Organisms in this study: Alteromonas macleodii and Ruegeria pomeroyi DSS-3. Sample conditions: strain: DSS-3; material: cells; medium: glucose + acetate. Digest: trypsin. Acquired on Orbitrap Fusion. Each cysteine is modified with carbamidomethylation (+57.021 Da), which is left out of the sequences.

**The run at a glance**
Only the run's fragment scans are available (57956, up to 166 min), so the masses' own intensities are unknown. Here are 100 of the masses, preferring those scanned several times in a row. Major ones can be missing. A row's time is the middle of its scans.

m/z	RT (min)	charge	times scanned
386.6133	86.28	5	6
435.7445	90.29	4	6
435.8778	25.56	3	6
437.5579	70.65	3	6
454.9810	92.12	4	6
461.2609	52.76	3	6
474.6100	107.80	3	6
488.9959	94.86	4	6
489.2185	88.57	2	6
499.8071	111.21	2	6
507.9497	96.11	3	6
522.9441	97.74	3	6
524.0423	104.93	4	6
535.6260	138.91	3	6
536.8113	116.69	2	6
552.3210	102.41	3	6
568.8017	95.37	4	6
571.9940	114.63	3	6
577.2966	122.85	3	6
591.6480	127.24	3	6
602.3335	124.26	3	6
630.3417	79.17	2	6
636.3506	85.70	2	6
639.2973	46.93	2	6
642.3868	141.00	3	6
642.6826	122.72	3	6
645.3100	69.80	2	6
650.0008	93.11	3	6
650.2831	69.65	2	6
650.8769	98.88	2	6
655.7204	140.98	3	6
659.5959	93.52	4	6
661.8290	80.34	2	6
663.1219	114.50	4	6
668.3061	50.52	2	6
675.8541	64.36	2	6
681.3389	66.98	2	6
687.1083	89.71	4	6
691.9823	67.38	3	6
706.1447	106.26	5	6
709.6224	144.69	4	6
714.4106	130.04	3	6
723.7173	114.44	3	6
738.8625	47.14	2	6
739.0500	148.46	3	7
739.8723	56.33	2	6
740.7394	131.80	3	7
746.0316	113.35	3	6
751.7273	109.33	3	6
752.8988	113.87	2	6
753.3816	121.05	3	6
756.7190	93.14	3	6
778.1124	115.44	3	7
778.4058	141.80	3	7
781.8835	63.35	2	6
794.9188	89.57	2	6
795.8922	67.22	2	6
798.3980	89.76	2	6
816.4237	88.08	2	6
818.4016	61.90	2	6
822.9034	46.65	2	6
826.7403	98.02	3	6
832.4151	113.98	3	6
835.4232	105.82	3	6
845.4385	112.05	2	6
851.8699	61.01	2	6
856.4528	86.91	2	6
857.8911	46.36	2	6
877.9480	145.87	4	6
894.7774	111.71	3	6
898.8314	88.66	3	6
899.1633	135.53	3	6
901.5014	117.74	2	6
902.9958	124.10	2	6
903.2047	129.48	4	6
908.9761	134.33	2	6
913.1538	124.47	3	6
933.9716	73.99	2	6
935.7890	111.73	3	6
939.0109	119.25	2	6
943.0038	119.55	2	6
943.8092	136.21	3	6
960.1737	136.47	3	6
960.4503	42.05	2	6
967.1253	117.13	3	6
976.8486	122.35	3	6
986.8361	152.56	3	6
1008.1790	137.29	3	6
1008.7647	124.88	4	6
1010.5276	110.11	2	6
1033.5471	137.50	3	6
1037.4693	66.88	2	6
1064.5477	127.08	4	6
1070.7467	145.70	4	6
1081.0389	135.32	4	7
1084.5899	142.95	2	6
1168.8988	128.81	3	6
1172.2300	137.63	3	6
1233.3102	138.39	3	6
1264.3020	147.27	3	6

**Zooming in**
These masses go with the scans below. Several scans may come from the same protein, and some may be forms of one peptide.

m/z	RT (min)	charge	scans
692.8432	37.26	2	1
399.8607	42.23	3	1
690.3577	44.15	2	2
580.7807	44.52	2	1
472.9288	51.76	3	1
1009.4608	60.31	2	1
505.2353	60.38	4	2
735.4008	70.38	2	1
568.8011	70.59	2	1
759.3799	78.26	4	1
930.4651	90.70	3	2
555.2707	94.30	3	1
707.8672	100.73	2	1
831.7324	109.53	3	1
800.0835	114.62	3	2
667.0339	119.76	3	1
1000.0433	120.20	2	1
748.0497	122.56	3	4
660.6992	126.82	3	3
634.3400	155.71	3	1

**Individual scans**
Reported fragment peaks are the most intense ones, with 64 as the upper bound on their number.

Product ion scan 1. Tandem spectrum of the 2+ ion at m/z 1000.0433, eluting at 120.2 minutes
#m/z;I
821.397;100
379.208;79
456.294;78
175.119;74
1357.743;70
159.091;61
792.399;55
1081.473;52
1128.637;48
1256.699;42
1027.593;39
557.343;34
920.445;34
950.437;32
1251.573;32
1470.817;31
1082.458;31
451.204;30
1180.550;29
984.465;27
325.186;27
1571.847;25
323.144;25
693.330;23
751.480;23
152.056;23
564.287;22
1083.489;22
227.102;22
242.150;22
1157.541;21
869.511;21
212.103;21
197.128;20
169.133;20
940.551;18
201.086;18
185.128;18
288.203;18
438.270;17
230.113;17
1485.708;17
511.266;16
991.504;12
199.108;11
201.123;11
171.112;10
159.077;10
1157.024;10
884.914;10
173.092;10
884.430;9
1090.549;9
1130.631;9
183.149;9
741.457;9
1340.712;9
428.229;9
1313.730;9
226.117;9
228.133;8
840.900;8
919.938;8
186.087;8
Top candidate: AGLWTLTQTSAQALTPAIR, probability 0.90
Protein: Oxidoreductase, short chain dehydrogenase/reductase family (SPO3638, Q5LMC6)
Explained peaks: y1 175.119, y2 288.203, y4 456.294, y5 557.343, y7 741.457, y8 869.511, y9 940.551, y10 1027.593, y11 1128.637, y12 1256.699, y13 1357.743, y14 1470.817, y15 1571.847, b3 242.150, b4 428.229, y13-NH3 1340.712, b5-H2O 511.266, W immonium 159.091

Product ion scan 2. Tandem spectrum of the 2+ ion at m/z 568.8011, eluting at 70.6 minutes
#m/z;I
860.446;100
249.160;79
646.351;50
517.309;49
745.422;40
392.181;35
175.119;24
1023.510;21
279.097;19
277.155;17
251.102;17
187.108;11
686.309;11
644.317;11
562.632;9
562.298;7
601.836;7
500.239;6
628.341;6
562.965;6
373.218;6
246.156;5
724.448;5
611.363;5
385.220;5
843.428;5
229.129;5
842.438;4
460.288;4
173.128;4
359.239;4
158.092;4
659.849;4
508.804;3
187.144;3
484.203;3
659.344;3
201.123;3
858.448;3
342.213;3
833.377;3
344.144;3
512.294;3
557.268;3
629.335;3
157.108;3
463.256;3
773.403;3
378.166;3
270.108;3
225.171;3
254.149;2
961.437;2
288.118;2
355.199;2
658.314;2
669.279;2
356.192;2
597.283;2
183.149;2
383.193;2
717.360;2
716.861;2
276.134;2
Top candidate: LYDVEGTIAR, probability 0.99
Protein: Aminotransferase family protein (SPO1370, Q5LTP3)
Explained peaks: y1 175.119, y2 246.156, y3 359.239, y4 460.288, y5 517.309, y6 646.351, y7 745.422, y7 2+ 373.218, y8 860.446, y9 1023.510, b2 277.155, b3 392.181, y1-H2O 157.108, y1-NH3 158.092, y2-NH3 229.129, y3-NH3 342.213, y6-H2O 628.341, y8-H2O 842.438, y8-NH3 843.428, a2 249.160, YD-CO internal 251.102, EGT-H2O internal 270.108, YD internal 279.097, EGT internal 288.118, DVE internal 344.144, YDV internal 378.166
Another precursor seems to contribute: RIDDGEFQLVRPTR (3+), giving b3 385.220, b5 557.268, b6 686.309, b7 833.377, b8 961.437

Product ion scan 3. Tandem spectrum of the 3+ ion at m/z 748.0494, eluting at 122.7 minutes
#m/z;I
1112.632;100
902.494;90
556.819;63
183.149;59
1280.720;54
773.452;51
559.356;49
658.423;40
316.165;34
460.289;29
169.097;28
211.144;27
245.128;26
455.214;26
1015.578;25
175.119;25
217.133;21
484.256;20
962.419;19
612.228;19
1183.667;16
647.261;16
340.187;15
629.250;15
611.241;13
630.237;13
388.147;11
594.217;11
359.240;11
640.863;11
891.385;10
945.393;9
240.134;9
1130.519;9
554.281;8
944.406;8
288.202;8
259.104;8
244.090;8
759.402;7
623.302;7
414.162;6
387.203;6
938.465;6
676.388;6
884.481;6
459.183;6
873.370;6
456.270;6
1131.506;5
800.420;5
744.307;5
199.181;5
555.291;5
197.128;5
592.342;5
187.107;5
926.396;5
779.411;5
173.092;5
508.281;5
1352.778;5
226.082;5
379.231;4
Top candidate: SGNESTAPFAPAPIEDVVTAIR, probability 0.99
Protein: Aminotransferase family protein (SPO1370, Q5LTP3)
Explained peaks: y1 175.119, y2 288.202, y3 359.240, y4 460.289, y5 559.356, y6 658.423, y7 773.452, y8 902.494, y9 1015.578, y10 1112.632, y10 2+ 556.819, y11 1183.667, y11 2+ 592.342, y12 1280.720, y12 2+ 640.863, y13 2+ 676.388, y17 2+ 884.481, b3 259.104, b4 388.147, b7 647.261, b9 891.385, b10 962.419, b12 1130.519, b7-H2O 629.250, b7-NH3 630.237, b9-H2O 873.370, b10-H2O 944.406, b10-NH3 945.393, AP internal 169.097, TA internal 173.092, PI-CO internal 183.149, PI internal 211.144, PF-CO internal 217.133, APA internal 240.134, PF internal 245.128, APF internal 316.165, PIE internal 340.187, PAPI internal 379.231, APFA internal 387.203, PIED internal 455.214, PFAPA internal 484.256, PIEDV internal 554.281, PAPIED internal 623.302

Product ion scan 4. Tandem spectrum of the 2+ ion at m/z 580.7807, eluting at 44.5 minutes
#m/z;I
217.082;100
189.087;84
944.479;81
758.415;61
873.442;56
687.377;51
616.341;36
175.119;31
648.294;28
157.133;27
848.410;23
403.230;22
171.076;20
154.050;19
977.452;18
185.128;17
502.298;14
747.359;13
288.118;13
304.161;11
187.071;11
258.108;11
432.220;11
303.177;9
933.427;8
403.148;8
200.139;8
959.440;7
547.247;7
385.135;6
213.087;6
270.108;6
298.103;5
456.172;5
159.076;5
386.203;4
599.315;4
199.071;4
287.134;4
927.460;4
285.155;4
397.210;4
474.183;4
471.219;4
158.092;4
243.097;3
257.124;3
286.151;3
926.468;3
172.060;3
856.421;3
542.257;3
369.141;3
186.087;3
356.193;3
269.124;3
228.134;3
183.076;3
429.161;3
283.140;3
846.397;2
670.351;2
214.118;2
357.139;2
Top candidate: SEADAANVVER, probability 0.99
Protein: Oxidoreductase, short chain dehydrogenase/reductase family (SPO3638, Q5LMC6)
Explained peaks: y1 175.119, y2 304.161, y3 403.230, y4 502.298, y5 616.341, y6 687.377, y7 758.415, y8 873.442, y9 944.479, b2 217.082, b3 288.118, b4 403.148, b5 474.183, y1-NH3 158.092, y2-H2O 286.151, y2-NH3 287.134, y3-NH3 386.203, y5-NH3 599.315, y6-NH3 670.351, y8-NH3 856.421, y9-H2O 926.468, y9-NH3 927.460, b2-H2O 199.071, b3-H2O 270.108, b4-H2O 385.135, b5-H2O 456.172, a2 189.087, AD-CO internal 159.076, AN internal 186.087, AD internal 187.071, NV internal 214.118, AAN internal 257.124, ADA internal 258.108, ANV internal 285.155, AANV internal 356.193
Another precursor seems to contribute: ALETVTDEQR (2+), giving b2 185.128, y2 303.177, y3 432.220, y4 547.247, y5 648.294, y6 747.359, y7 848.410, y8 977.452

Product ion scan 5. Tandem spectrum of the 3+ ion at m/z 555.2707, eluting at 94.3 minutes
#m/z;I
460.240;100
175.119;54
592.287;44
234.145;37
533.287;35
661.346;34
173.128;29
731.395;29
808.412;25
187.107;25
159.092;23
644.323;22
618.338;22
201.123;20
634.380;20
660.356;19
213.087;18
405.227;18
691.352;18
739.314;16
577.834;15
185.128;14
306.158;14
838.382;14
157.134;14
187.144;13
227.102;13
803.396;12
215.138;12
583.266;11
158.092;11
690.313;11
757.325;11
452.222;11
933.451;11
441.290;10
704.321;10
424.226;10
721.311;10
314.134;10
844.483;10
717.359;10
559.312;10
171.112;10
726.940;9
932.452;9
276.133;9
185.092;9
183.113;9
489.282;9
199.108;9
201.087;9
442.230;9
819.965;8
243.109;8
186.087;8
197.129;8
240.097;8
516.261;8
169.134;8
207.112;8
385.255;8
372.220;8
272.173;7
Top candidate: SLNHMSSVFQQVMR, probability 0.99
Protein: Aminotransferase family protein (SPO1370, Q5LTP3)
Explained peaks: y1 175.119, y2 306.158, y3 405.227, y4 533.287, y5 661.346, y6 808.412, b2 201.123, b4 452.222, b5 583.266, b7 757.325, y1-NH3 158.092, y4-NH3 516.261, y5-NH3 644.323, b2-H2O 183.113, b7-H2O 739.314, b8-H2O 838.382, a2 173.128

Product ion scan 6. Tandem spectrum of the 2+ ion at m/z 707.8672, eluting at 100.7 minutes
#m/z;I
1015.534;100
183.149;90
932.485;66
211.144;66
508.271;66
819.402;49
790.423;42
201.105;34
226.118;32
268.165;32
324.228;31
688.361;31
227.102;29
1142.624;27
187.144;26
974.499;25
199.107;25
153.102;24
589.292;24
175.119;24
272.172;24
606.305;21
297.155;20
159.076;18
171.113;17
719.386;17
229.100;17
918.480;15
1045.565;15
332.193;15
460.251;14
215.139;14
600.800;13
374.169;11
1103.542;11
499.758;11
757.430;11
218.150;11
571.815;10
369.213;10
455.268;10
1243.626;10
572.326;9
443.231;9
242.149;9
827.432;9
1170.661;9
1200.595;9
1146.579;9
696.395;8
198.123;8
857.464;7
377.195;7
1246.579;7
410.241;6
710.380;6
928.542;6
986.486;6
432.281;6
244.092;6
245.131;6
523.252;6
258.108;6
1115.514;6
Top candidate: LTPEFMTYTLAK, probability 0.90
Protein: Oxidoreductase, short chain dehydrogenase/reductase family (SPO3638, Q5LMC6)
Explained peaks: y2 218.150, y4 432.281, y6 696.395, y7 827.432, y8 974.499, y9 1103.542, y10 1200.595, y10 2+ 600.800, b2 215.139, a2 187.144
Another precursor seems to contribute: GLPMPQAITQAMR (2+), giving b2 171.113, y1 175.119, b3 268.165, y3 377.195, y5 606.305, y6 719.386, y7 790.423, y8 918.480, y9 1015.534, y10 1146.579, y11 1243.626

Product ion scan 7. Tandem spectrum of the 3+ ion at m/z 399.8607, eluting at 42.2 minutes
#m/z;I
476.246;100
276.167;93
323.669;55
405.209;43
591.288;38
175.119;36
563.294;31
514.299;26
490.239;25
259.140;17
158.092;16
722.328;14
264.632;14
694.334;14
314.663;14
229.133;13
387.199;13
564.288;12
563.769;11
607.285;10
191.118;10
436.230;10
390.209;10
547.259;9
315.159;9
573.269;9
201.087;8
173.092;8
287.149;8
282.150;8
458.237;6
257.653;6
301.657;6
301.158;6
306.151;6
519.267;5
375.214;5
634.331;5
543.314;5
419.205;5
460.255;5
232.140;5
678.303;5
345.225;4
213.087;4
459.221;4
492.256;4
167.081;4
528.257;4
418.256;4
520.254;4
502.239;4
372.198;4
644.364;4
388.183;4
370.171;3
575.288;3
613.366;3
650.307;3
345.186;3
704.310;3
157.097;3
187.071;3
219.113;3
Top candidate: AFRDTMAETR, probability 0.99
Protein: Aminotransferase family protein (SPO1370, Q5LTP3)
Explained peaks: y1 175.119, y2 276.167, y3 405.209, y4 476.246, y5 607.285, y9 2+ 563.769, b2 219.113, b3 375.214, b4 490.239, b5 591.288, b6 722.328, y1-NH3 158.092, y2-NH3 259.140, y3-H2O 387.199, y3-NH3 388.183, y4-H2O 458.237, y4-NH3 459.221, a2 191.118, a5 563.294, a6 694.334, AE-CO internal 173.092, AE internal 201.087, FRD internal 419.205, FRDT internal 520.254

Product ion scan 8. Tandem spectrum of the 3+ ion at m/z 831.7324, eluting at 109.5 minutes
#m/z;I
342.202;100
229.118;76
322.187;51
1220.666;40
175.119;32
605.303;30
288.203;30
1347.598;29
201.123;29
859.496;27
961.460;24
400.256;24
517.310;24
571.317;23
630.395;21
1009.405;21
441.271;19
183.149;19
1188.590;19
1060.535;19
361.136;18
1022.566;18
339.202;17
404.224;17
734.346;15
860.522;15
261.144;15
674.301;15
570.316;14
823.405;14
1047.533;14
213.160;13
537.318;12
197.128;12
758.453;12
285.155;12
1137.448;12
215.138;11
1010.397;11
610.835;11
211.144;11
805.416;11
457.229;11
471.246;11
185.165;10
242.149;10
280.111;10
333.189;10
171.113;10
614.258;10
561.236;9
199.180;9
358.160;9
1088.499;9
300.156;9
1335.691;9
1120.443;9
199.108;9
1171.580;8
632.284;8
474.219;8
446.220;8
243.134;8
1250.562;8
Top candidate: FAALGM[+15.9949]QIAAGVPLQCDEPADFR, probability 0.90
Protein: Aminotransferase family protein (SPO1370, Q5LTP3)
Explained peaks: y1 175.119, y2 322.187, y5 605.303, y6 734.346, y8 1009.405, y11 1347.598, y11 2+ 674.301, b11 1047.533, y9-NH3 1120.443, ALG internal 242.149, PLQ internal 339.202, PLQCD internal 614.258
Another precursor seems to contribute: TMDNVAVEVEADPTYTQIIAASR (3+), giving y3 333.189, y4 404.224, y5 517.310, b5 561.236, y6 630.395, y7 758.453, y8 859.496, y9 1022.566, b10 1088.499, y11 1220.666, y12 1335.691

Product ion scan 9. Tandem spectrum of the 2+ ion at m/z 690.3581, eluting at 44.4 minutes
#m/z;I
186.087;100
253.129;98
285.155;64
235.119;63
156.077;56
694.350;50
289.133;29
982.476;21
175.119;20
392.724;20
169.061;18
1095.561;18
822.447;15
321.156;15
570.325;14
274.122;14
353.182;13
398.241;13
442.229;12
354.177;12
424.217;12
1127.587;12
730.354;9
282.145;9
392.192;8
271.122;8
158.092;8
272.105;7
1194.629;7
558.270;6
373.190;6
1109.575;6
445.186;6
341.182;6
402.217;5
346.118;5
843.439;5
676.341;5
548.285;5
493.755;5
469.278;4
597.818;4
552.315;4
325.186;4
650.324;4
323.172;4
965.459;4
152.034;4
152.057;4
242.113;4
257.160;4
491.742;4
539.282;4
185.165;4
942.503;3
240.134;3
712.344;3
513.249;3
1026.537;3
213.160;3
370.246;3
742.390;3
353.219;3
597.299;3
Top candidate: unassigned

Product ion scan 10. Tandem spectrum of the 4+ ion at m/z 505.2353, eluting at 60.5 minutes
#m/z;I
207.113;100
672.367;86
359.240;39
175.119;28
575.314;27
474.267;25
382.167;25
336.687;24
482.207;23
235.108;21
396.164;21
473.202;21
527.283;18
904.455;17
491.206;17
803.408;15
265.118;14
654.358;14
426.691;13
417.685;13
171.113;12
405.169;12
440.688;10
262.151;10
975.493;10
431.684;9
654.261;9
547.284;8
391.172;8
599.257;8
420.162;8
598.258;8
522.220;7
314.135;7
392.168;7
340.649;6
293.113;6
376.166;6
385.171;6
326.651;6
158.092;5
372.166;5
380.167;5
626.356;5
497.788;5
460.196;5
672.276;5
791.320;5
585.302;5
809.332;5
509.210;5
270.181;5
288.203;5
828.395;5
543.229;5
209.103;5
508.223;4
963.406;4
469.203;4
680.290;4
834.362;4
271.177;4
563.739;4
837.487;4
Top candidate: AYEGGGHAYHATMPTDALR, probability 0.99
Protein: Aminotransferase family protein (SPO1370, Q5LTP3)
Explained peaks: y1 175.119, y2 288.203, y3 359.240, y4 474.267, y5 575.314, y6 672.367, y6 2+ 336.687, y7 803.408, y8 904.455, y9 975.493, b2 235.108, b7 672.276, b10 2+ 522.220, y1-NH3 158.092, y2-NH3 271.177, y6-H2O 654.358, b7-H2O 654.261, b12-H2O 2+ 599.257, a2 207.113, HA internal 209.103, YE-CO internal 265.118, YE internal 293.113, PTD internal 314.135, HAY internal 372.166, PTDA internal 385.171

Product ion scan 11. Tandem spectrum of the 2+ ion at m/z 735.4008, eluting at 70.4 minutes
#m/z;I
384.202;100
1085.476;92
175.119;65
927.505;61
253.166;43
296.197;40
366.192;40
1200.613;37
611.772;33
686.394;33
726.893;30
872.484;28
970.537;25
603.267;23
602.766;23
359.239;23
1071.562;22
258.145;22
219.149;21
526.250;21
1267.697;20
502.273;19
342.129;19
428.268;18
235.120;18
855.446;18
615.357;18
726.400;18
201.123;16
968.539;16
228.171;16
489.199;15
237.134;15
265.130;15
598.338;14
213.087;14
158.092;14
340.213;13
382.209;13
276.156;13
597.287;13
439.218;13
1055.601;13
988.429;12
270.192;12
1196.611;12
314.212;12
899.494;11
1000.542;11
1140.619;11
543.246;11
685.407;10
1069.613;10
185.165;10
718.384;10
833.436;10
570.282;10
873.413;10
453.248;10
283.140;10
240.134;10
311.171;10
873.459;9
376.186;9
Top candidate: LREAQWALGNGVR, probability 0.99
Protein: Aminotransferase family protein (SPO1370, Q5LTP3)
Explained peaks: y1 175.119, y5 502.273, y6 615.357, y7 686.394, y9 1000.542, y10 1071.562, y11 1200.613, b2 270.192, b7 855.446, b8 968.539, b11 1196.611, y1-NH3 158.092, b2-NH3 253.166, b3-NH3 382.209, b4-NH3 453.248, parent-H2O 2+ 726.400, parent-NH3 2+ 726.893
Another precursor seems to contribute: FVHPDEFASYEK (2+), giving y2 276.156, b3 384.202, y3 439.218, y4 526.250, y5 597.287, y8 988.429, y9 1085.476

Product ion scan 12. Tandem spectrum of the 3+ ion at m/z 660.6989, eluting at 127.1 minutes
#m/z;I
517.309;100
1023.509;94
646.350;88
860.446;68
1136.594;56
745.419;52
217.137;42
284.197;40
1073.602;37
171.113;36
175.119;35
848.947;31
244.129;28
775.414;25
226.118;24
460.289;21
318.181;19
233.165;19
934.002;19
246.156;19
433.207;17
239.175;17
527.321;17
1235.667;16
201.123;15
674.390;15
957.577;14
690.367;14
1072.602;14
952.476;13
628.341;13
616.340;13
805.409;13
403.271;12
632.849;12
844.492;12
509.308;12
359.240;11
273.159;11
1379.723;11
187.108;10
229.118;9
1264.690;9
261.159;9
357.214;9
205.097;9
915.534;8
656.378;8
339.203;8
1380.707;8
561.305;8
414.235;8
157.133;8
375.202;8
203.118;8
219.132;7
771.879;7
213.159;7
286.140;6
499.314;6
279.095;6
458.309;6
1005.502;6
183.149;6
Against scan 2, the neutral mass is about 843.49 Da heavier. Recurring here: that scan's y2, y3, y4, y5, y6, y7, y8 and y9. Shifted by that mass: scan 2's b3 to 1235.667 (b11 here).
Top candidate: LGLFGLDKLYDVEGTIAR, probability 0.99
Protein: Aminotransferase family protein (SPO1370, Q5LTP3)
Explained peaks: y1 175.119, y2 246.156, y3 359.240, y4 460.289, y5 517.309, y6 646.350, y7 745.419, y8 860.446, y9 1023.509, y10 1136.594, y11 1264.690, y11 2+ 632.849, y12 1379.723, y12 2+ 690.367, y14 2+ 775.414, y15 2+ 848.947, y17 2+ 934.002, b2 171.113, b3 284.197, b8 844.492, b9 957.577, b11 1235.667, y6-H2O 628.341, y9-H2O 1005.502, b8-NH3 2+ 414.235, LD-CO internal 201.123, FG internal 205.097, LD internal 229.118, LF-CO internal 233.165, DK internal 244.129, LF internal 261.159, YD internal 279.095, GLD internal 286.140, GLF internal 318.181, LDK internal 357.214, GLFG internal 375.202, FGLD internal 433.207

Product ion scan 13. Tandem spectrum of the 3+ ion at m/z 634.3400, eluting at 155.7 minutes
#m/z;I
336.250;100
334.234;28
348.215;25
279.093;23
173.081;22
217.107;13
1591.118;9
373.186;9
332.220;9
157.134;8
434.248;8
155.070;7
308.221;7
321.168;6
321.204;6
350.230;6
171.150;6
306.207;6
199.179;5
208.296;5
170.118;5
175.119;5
Top candidate: unknown

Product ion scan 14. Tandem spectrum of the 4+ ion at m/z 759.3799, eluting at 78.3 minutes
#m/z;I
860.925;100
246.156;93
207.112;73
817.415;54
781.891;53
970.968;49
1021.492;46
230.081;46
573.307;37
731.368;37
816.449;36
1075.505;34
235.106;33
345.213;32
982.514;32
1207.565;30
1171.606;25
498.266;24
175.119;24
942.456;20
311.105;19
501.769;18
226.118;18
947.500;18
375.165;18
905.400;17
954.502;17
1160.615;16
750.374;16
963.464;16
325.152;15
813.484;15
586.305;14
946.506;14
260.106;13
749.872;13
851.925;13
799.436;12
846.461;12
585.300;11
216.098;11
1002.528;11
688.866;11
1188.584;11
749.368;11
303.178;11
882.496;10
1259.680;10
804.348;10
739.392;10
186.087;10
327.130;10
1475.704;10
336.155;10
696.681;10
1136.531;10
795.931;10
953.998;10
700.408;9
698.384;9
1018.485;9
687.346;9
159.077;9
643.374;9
Top candidate: no confident match
A peptide near this m/z would explain some peaks: QSEPQFTLSPPER (2+), giving y1 175.119, b2 216.098, y4 498.266, y5 585.300, y6 698.384, y7 799.436, b9 1018.485, y10 1171.606

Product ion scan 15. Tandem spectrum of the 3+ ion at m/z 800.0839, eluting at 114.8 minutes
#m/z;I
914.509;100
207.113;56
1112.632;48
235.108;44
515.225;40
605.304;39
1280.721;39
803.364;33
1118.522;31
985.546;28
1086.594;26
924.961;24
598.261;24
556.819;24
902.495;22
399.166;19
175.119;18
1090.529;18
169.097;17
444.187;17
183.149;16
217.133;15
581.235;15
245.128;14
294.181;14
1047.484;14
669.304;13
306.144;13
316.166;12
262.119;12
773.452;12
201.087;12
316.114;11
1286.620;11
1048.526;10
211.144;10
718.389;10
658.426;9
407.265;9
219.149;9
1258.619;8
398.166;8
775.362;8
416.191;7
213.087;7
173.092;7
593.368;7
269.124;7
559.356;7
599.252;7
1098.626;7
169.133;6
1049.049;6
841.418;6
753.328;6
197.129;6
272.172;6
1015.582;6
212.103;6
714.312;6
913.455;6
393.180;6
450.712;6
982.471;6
Against scan 3, this peptide measures about 156.10 Da heavier. The peaks in common include scan 3's y5, y6, y7, y8, y9, y10, y10 2+ and y12. Moved by the same mass: that scan's b7 to 803.364 (b8 here), b9 to 1047.484 (b10 here), b10 to 1118.522 (b11 here), b12 to 1286.620 (b13 here).
Top candidate: RSGNESTAPFAPAPIEDVVTAIR, probability 0.99
Protein: Aminotransferase family protein (SPO1370, Q5LTP3)
Explained peaks: y1 175.119, y5 559.356, y6 658.426, y7 773.452, y8 902.495, y9 1015.582, y10 1112.632, y10 2+ 556.819, y12 1280.721, b8 803.364, b9 2+ 450.712, b10 1047.484, b11 1118.522, b13 1286.620, b7-H2O 714.312, b8-H2O 2+ 393.180, a11 1090.529, a13 1258.619, APF internal 316.166

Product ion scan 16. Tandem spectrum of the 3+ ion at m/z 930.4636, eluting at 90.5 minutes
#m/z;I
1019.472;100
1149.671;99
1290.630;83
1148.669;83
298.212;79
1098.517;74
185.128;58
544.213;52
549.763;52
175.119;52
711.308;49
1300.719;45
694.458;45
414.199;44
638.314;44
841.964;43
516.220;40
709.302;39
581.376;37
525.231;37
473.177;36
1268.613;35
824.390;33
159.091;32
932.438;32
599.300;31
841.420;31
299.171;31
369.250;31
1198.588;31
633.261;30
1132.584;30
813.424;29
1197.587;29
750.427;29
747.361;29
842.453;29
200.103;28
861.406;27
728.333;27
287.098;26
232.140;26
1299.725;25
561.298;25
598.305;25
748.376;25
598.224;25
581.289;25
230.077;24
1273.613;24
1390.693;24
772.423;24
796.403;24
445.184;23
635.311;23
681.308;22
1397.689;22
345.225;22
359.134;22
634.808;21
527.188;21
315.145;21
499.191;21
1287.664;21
Top candidate: no peptide assigned
A peptide near this m/z would explain some peaks: AASRPVNDSAEVAQVGTISANGESEIGR (3+), giving y1 175.119, y2 232.140, y3 345.225, y5 561.298, y7 747.361, y8 861.406, y9 932.438, y10 1019.472, b11 1098.517, b12 1197.587, y13 1290.630

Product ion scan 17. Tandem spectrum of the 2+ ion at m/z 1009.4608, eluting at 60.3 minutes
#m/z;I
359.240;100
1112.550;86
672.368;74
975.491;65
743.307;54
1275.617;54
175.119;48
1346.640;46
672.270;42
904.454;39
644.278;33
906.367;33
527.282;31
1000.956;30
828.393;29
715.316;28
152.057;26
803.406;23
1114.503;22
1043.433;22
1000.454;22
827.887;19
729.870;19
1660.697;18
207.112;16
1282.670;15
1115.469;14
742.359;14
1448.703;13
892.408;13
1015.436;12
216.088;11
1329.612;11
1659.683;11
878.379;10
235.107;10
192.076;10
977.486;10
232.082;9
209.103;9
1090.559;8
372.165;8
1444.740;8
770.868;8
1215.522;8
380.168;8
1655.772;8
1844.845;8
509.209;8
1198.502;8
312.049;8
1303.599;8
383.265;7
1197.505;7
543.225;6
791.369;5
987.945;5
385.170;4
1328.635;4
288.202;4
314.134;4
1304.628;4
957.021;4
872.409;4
The same neutral mass as scan 10, at another charge and at about the same time. Shared peaks include scan 10's b7, y1, y2, y3, y6, y7, y8 and y9.
Top candidate: AYEGGGHAYHATMPTDALR, probability 0.99
Protein: Aminotransferase family protein (SPO1370, Q5LTP3)
Explained peaks: y1 175.119, y2 288.202, y3 359.240, y6 672.368, y7 803.406, y8 904.454, y9 975.491, y10 1112.550, y11 1275.617, y12 1346.640, y13 2+ 742.359, y14 2+ 770.868, y16 2+ 827.887, y17 2+ 892.408, b2 235.107, b7 672.270, b8 743.307, b9 906.367, b10 1043.433, b12 1215.522, b16 1659.683, y12-H2O 1328.635, y12-NH3 1329.612, b12-H2O 1197.505, a2 207.112, a7 644.278, a8 715.316, a9 878.379, a10 1015.436, parent-H2O 2+ 1000.454, parent-NH3 2+ 1000.956, HA internal 209.103, PTD internal 314.134, HAY internal 372.165, PTDA internal 385.170, y16 2+ isotope 828.393, b12-H2O isotope 1198.502, b16 isotope 1660.697

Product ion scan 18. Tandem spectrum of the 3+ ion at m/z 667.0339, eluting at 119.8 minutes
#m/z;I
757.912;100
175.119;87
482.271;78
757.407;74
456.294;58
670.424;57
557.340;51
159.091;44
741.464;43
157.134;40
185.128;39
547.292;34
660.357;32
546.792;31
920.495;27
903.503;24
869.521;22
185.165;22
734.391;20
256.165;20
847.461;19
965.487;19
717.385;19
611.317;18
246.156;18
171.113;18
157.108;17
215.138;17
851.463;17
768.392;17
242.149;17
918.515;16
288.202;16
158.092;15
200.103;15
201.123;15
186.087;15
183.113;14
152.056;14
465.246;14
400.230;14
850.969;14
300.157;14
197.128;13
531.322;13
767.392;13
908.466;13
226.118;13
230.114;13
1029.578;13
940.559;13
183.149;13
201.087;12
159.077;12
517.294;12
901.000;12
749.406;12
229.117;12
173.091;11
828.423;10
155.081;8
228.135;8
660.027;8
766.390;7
Same neutral mass as scan 1, in a different charge state and at about the same time. Shared peaks include that scan's b3, y1, y2, y4, y5, y7, y8 and y9.
Top candidate: AGLWTLTQTSAQALTPAIR, probability 0.99
Protein: Oxidoreductase, short chain dehydrogenase/reductase family (SPO3638, Q5LMC6)
Explained peaks: y1 175.119, y2 288.202, y4 456.294, y5 557.340, y6 670.424, y7 741.464, y8 869.521, y9 940.559, b3 242.149, y1-H2O 157.108, y1-NH3 158.092, W immonium 159.091

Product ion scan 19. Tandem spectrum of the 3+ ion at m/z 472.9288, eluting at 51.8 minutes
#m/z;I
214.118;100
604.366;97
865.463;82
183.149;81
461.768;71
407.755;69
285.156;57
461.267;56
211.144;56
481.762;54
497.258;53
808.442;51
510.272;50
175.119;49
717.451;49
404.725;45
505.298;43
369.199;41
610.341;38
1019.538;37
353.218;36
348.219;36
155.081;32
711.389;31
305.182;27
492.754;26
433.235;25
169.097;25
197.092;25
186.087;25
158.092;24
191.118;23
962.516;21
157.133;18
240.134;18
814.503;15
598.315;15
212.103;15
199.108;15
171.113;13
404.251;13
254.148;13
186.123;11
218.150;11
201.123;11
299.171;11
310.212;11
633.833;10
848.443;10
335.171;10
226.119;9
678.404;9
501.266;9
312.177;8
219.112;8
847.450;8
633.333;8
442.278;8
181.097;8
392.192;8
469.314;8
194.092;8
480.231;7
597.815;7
Top candidate: VNAIGPGPTLQGHR, probability 0.99
Protein: Oxidoreductase, short chain dehydrogenase/reductase family (SPO3638, Q5LMC6)
Explained peaks: y1 175.119, y2 312.177, y3 369.199, y4 497.258, y5 610.341, y6 711.389, y7 808.442, y7 2+ 404.725, y8 865.463, y8 2+ 433.235, y9 962.516, y9 2+ 481.762, y10 1019.538, y10 2+ 510.272, b2 214.118, b3 285.156, y1-NH3 158.092, y4-NH3 480.231, y8-H2O 847.450, y8-NH3 848.443, y10-H2O 2+ 501.266, b2-NH3 197.092, a2 186.123, GP internal 155.081, IG internal 171.113, PT-H2O internal 181.097, NA internal 186.087, PT internal 199.108, GPG internal 212.103, NAI internal 299.171

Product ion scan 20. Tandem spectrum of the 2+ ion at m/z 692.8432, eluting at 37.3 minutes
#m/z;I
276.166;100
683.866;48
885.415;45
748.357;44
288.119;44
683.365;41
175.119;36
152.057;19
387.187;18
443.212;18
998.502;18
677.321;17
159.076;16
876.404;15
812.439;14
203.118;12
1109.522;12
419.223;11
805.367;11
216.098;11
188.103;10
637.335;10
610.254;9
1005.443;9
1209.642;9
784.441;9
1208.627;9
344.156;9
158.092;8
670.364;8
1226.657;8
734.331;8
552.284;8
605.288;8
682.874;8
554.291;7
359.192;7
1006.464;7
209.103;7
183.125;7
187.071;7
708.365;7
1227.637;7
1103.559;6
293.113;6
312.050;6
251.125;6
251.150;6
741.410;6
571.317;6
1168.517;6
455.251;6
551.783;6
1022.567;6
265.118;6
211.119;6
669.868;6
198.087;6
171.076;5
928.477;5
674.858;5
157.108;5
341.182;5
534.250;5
Top candidate: TGEVLHATNADTR, probability 0.99
Protein: D-alanyl-D-alanine carboxypeptidase family protein (SPO3658, Q5LMA5)
Explained peaks: y1 175.119, y2 276.166, y6 677.321, y7 748.357, y8 885.415, y8 2+ 443.212, y9 998.502, b2 159.076, b3 288.119, b4 387.187, b6 637.335, b7 708.365, b11 1109.522, y1-H2O 157.108, y1-NH3 158.092, a4 359.192, GE internal 187.071, TN-CO internal 188.103, TN-H2O internal 198.087, HA internal 209.103, TN internal 216.098, LH internal 251.150

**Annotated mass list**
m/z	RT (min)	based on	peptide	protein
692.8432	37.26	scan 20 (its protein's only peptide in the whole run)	TGEVLHATNADTR	D-alanyl-D-alanine carboxypeptidase family protein (Q5LMA5) (rests on one peptide)
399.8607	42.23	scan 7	AFRDTMAETR	Aminotransferase family protein (Q5LTP3)
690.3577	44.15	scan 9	no label	-
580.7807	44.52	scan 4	SEADAANVVER	Oxidoreductase, short chain dehydrogenase/reductase family (Q5LMC6)
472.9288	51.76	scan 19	VNAIGPGPTLQGHR	Oxidoreductase, short chain dehydrogenase/reductase family (Q5LMC6)
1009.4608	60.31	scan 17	AYEGGGHAYHATMPTDALR	Aminotransferase family protein (Q5LTP3)
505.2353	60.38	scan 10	AYEGGGHAYHATMPTDALR	Aminotransferase family protein (Q5LTP3)
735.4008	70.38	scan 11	LREAQWALGNGVR	Aminotransferase family protein (Q5LTP3)
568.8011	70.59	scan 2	LYDVEGTIAR	Aminotransferase family protein (Q5LTP3)
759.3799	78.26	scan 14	no label	-
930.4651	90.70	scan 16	no label	-
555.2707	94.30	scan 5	SLNHMSSVFQQVMR	Aminotransferase family protein (Q5LTP3)
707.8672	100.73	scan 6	LTPEFMTYTLAK	Oxidoreductase, short chain dehydrogenase/reductase family (Q5LMC6)
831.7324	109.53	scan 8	FAALGM[+15.9949]QIAAGVPLQCDEPADFR	Aminotransferase family protein (Q5LTP3)
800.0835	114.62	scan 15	RSGNESTAPFAPAPIEDVVTAIR	Aminotransferase family protein (Q5LTP3)
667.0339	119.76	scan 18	AGLWTLTQTSAQALTPAIR	Oxidoreductase, short chain dehydrogenase/reductase family (Q5LMC6)
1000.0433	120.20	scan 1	AGLWTLTQTSAQALTPAIR	Oxidoreductase, short chain dehydrogenase/reductase family (Q5LMC6)
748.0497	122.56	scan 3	SGNESTAPFAPAPIEDVVTAIR	Aminotransferase family protein (Q5LTP3)
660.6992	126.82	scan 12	LGLFGLDKLYDVEGTIAR	Aminotransferase family protein (Q5LTP3)
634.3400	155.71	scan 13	no label	-

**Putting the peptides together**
- Scans 1, 4, 6, 18 and 19: 4 peptides of Oxidoreductase, short chain dehydrogenase/reductase family (SPO3638, Q5LMC6). These scans cover residues 35-45 and 154-198 of its 259 residues.
- Scans 2, 3, 5, 7, 8, 10, 11, 12, 15 and 17: 9 peptides of Aminotransferase family protein (SPO1370, Q5LTP3). These scans cover residues 24-37, 108-130, 239-267, 274-286, 323-345 and 349-366 of its 375 residues.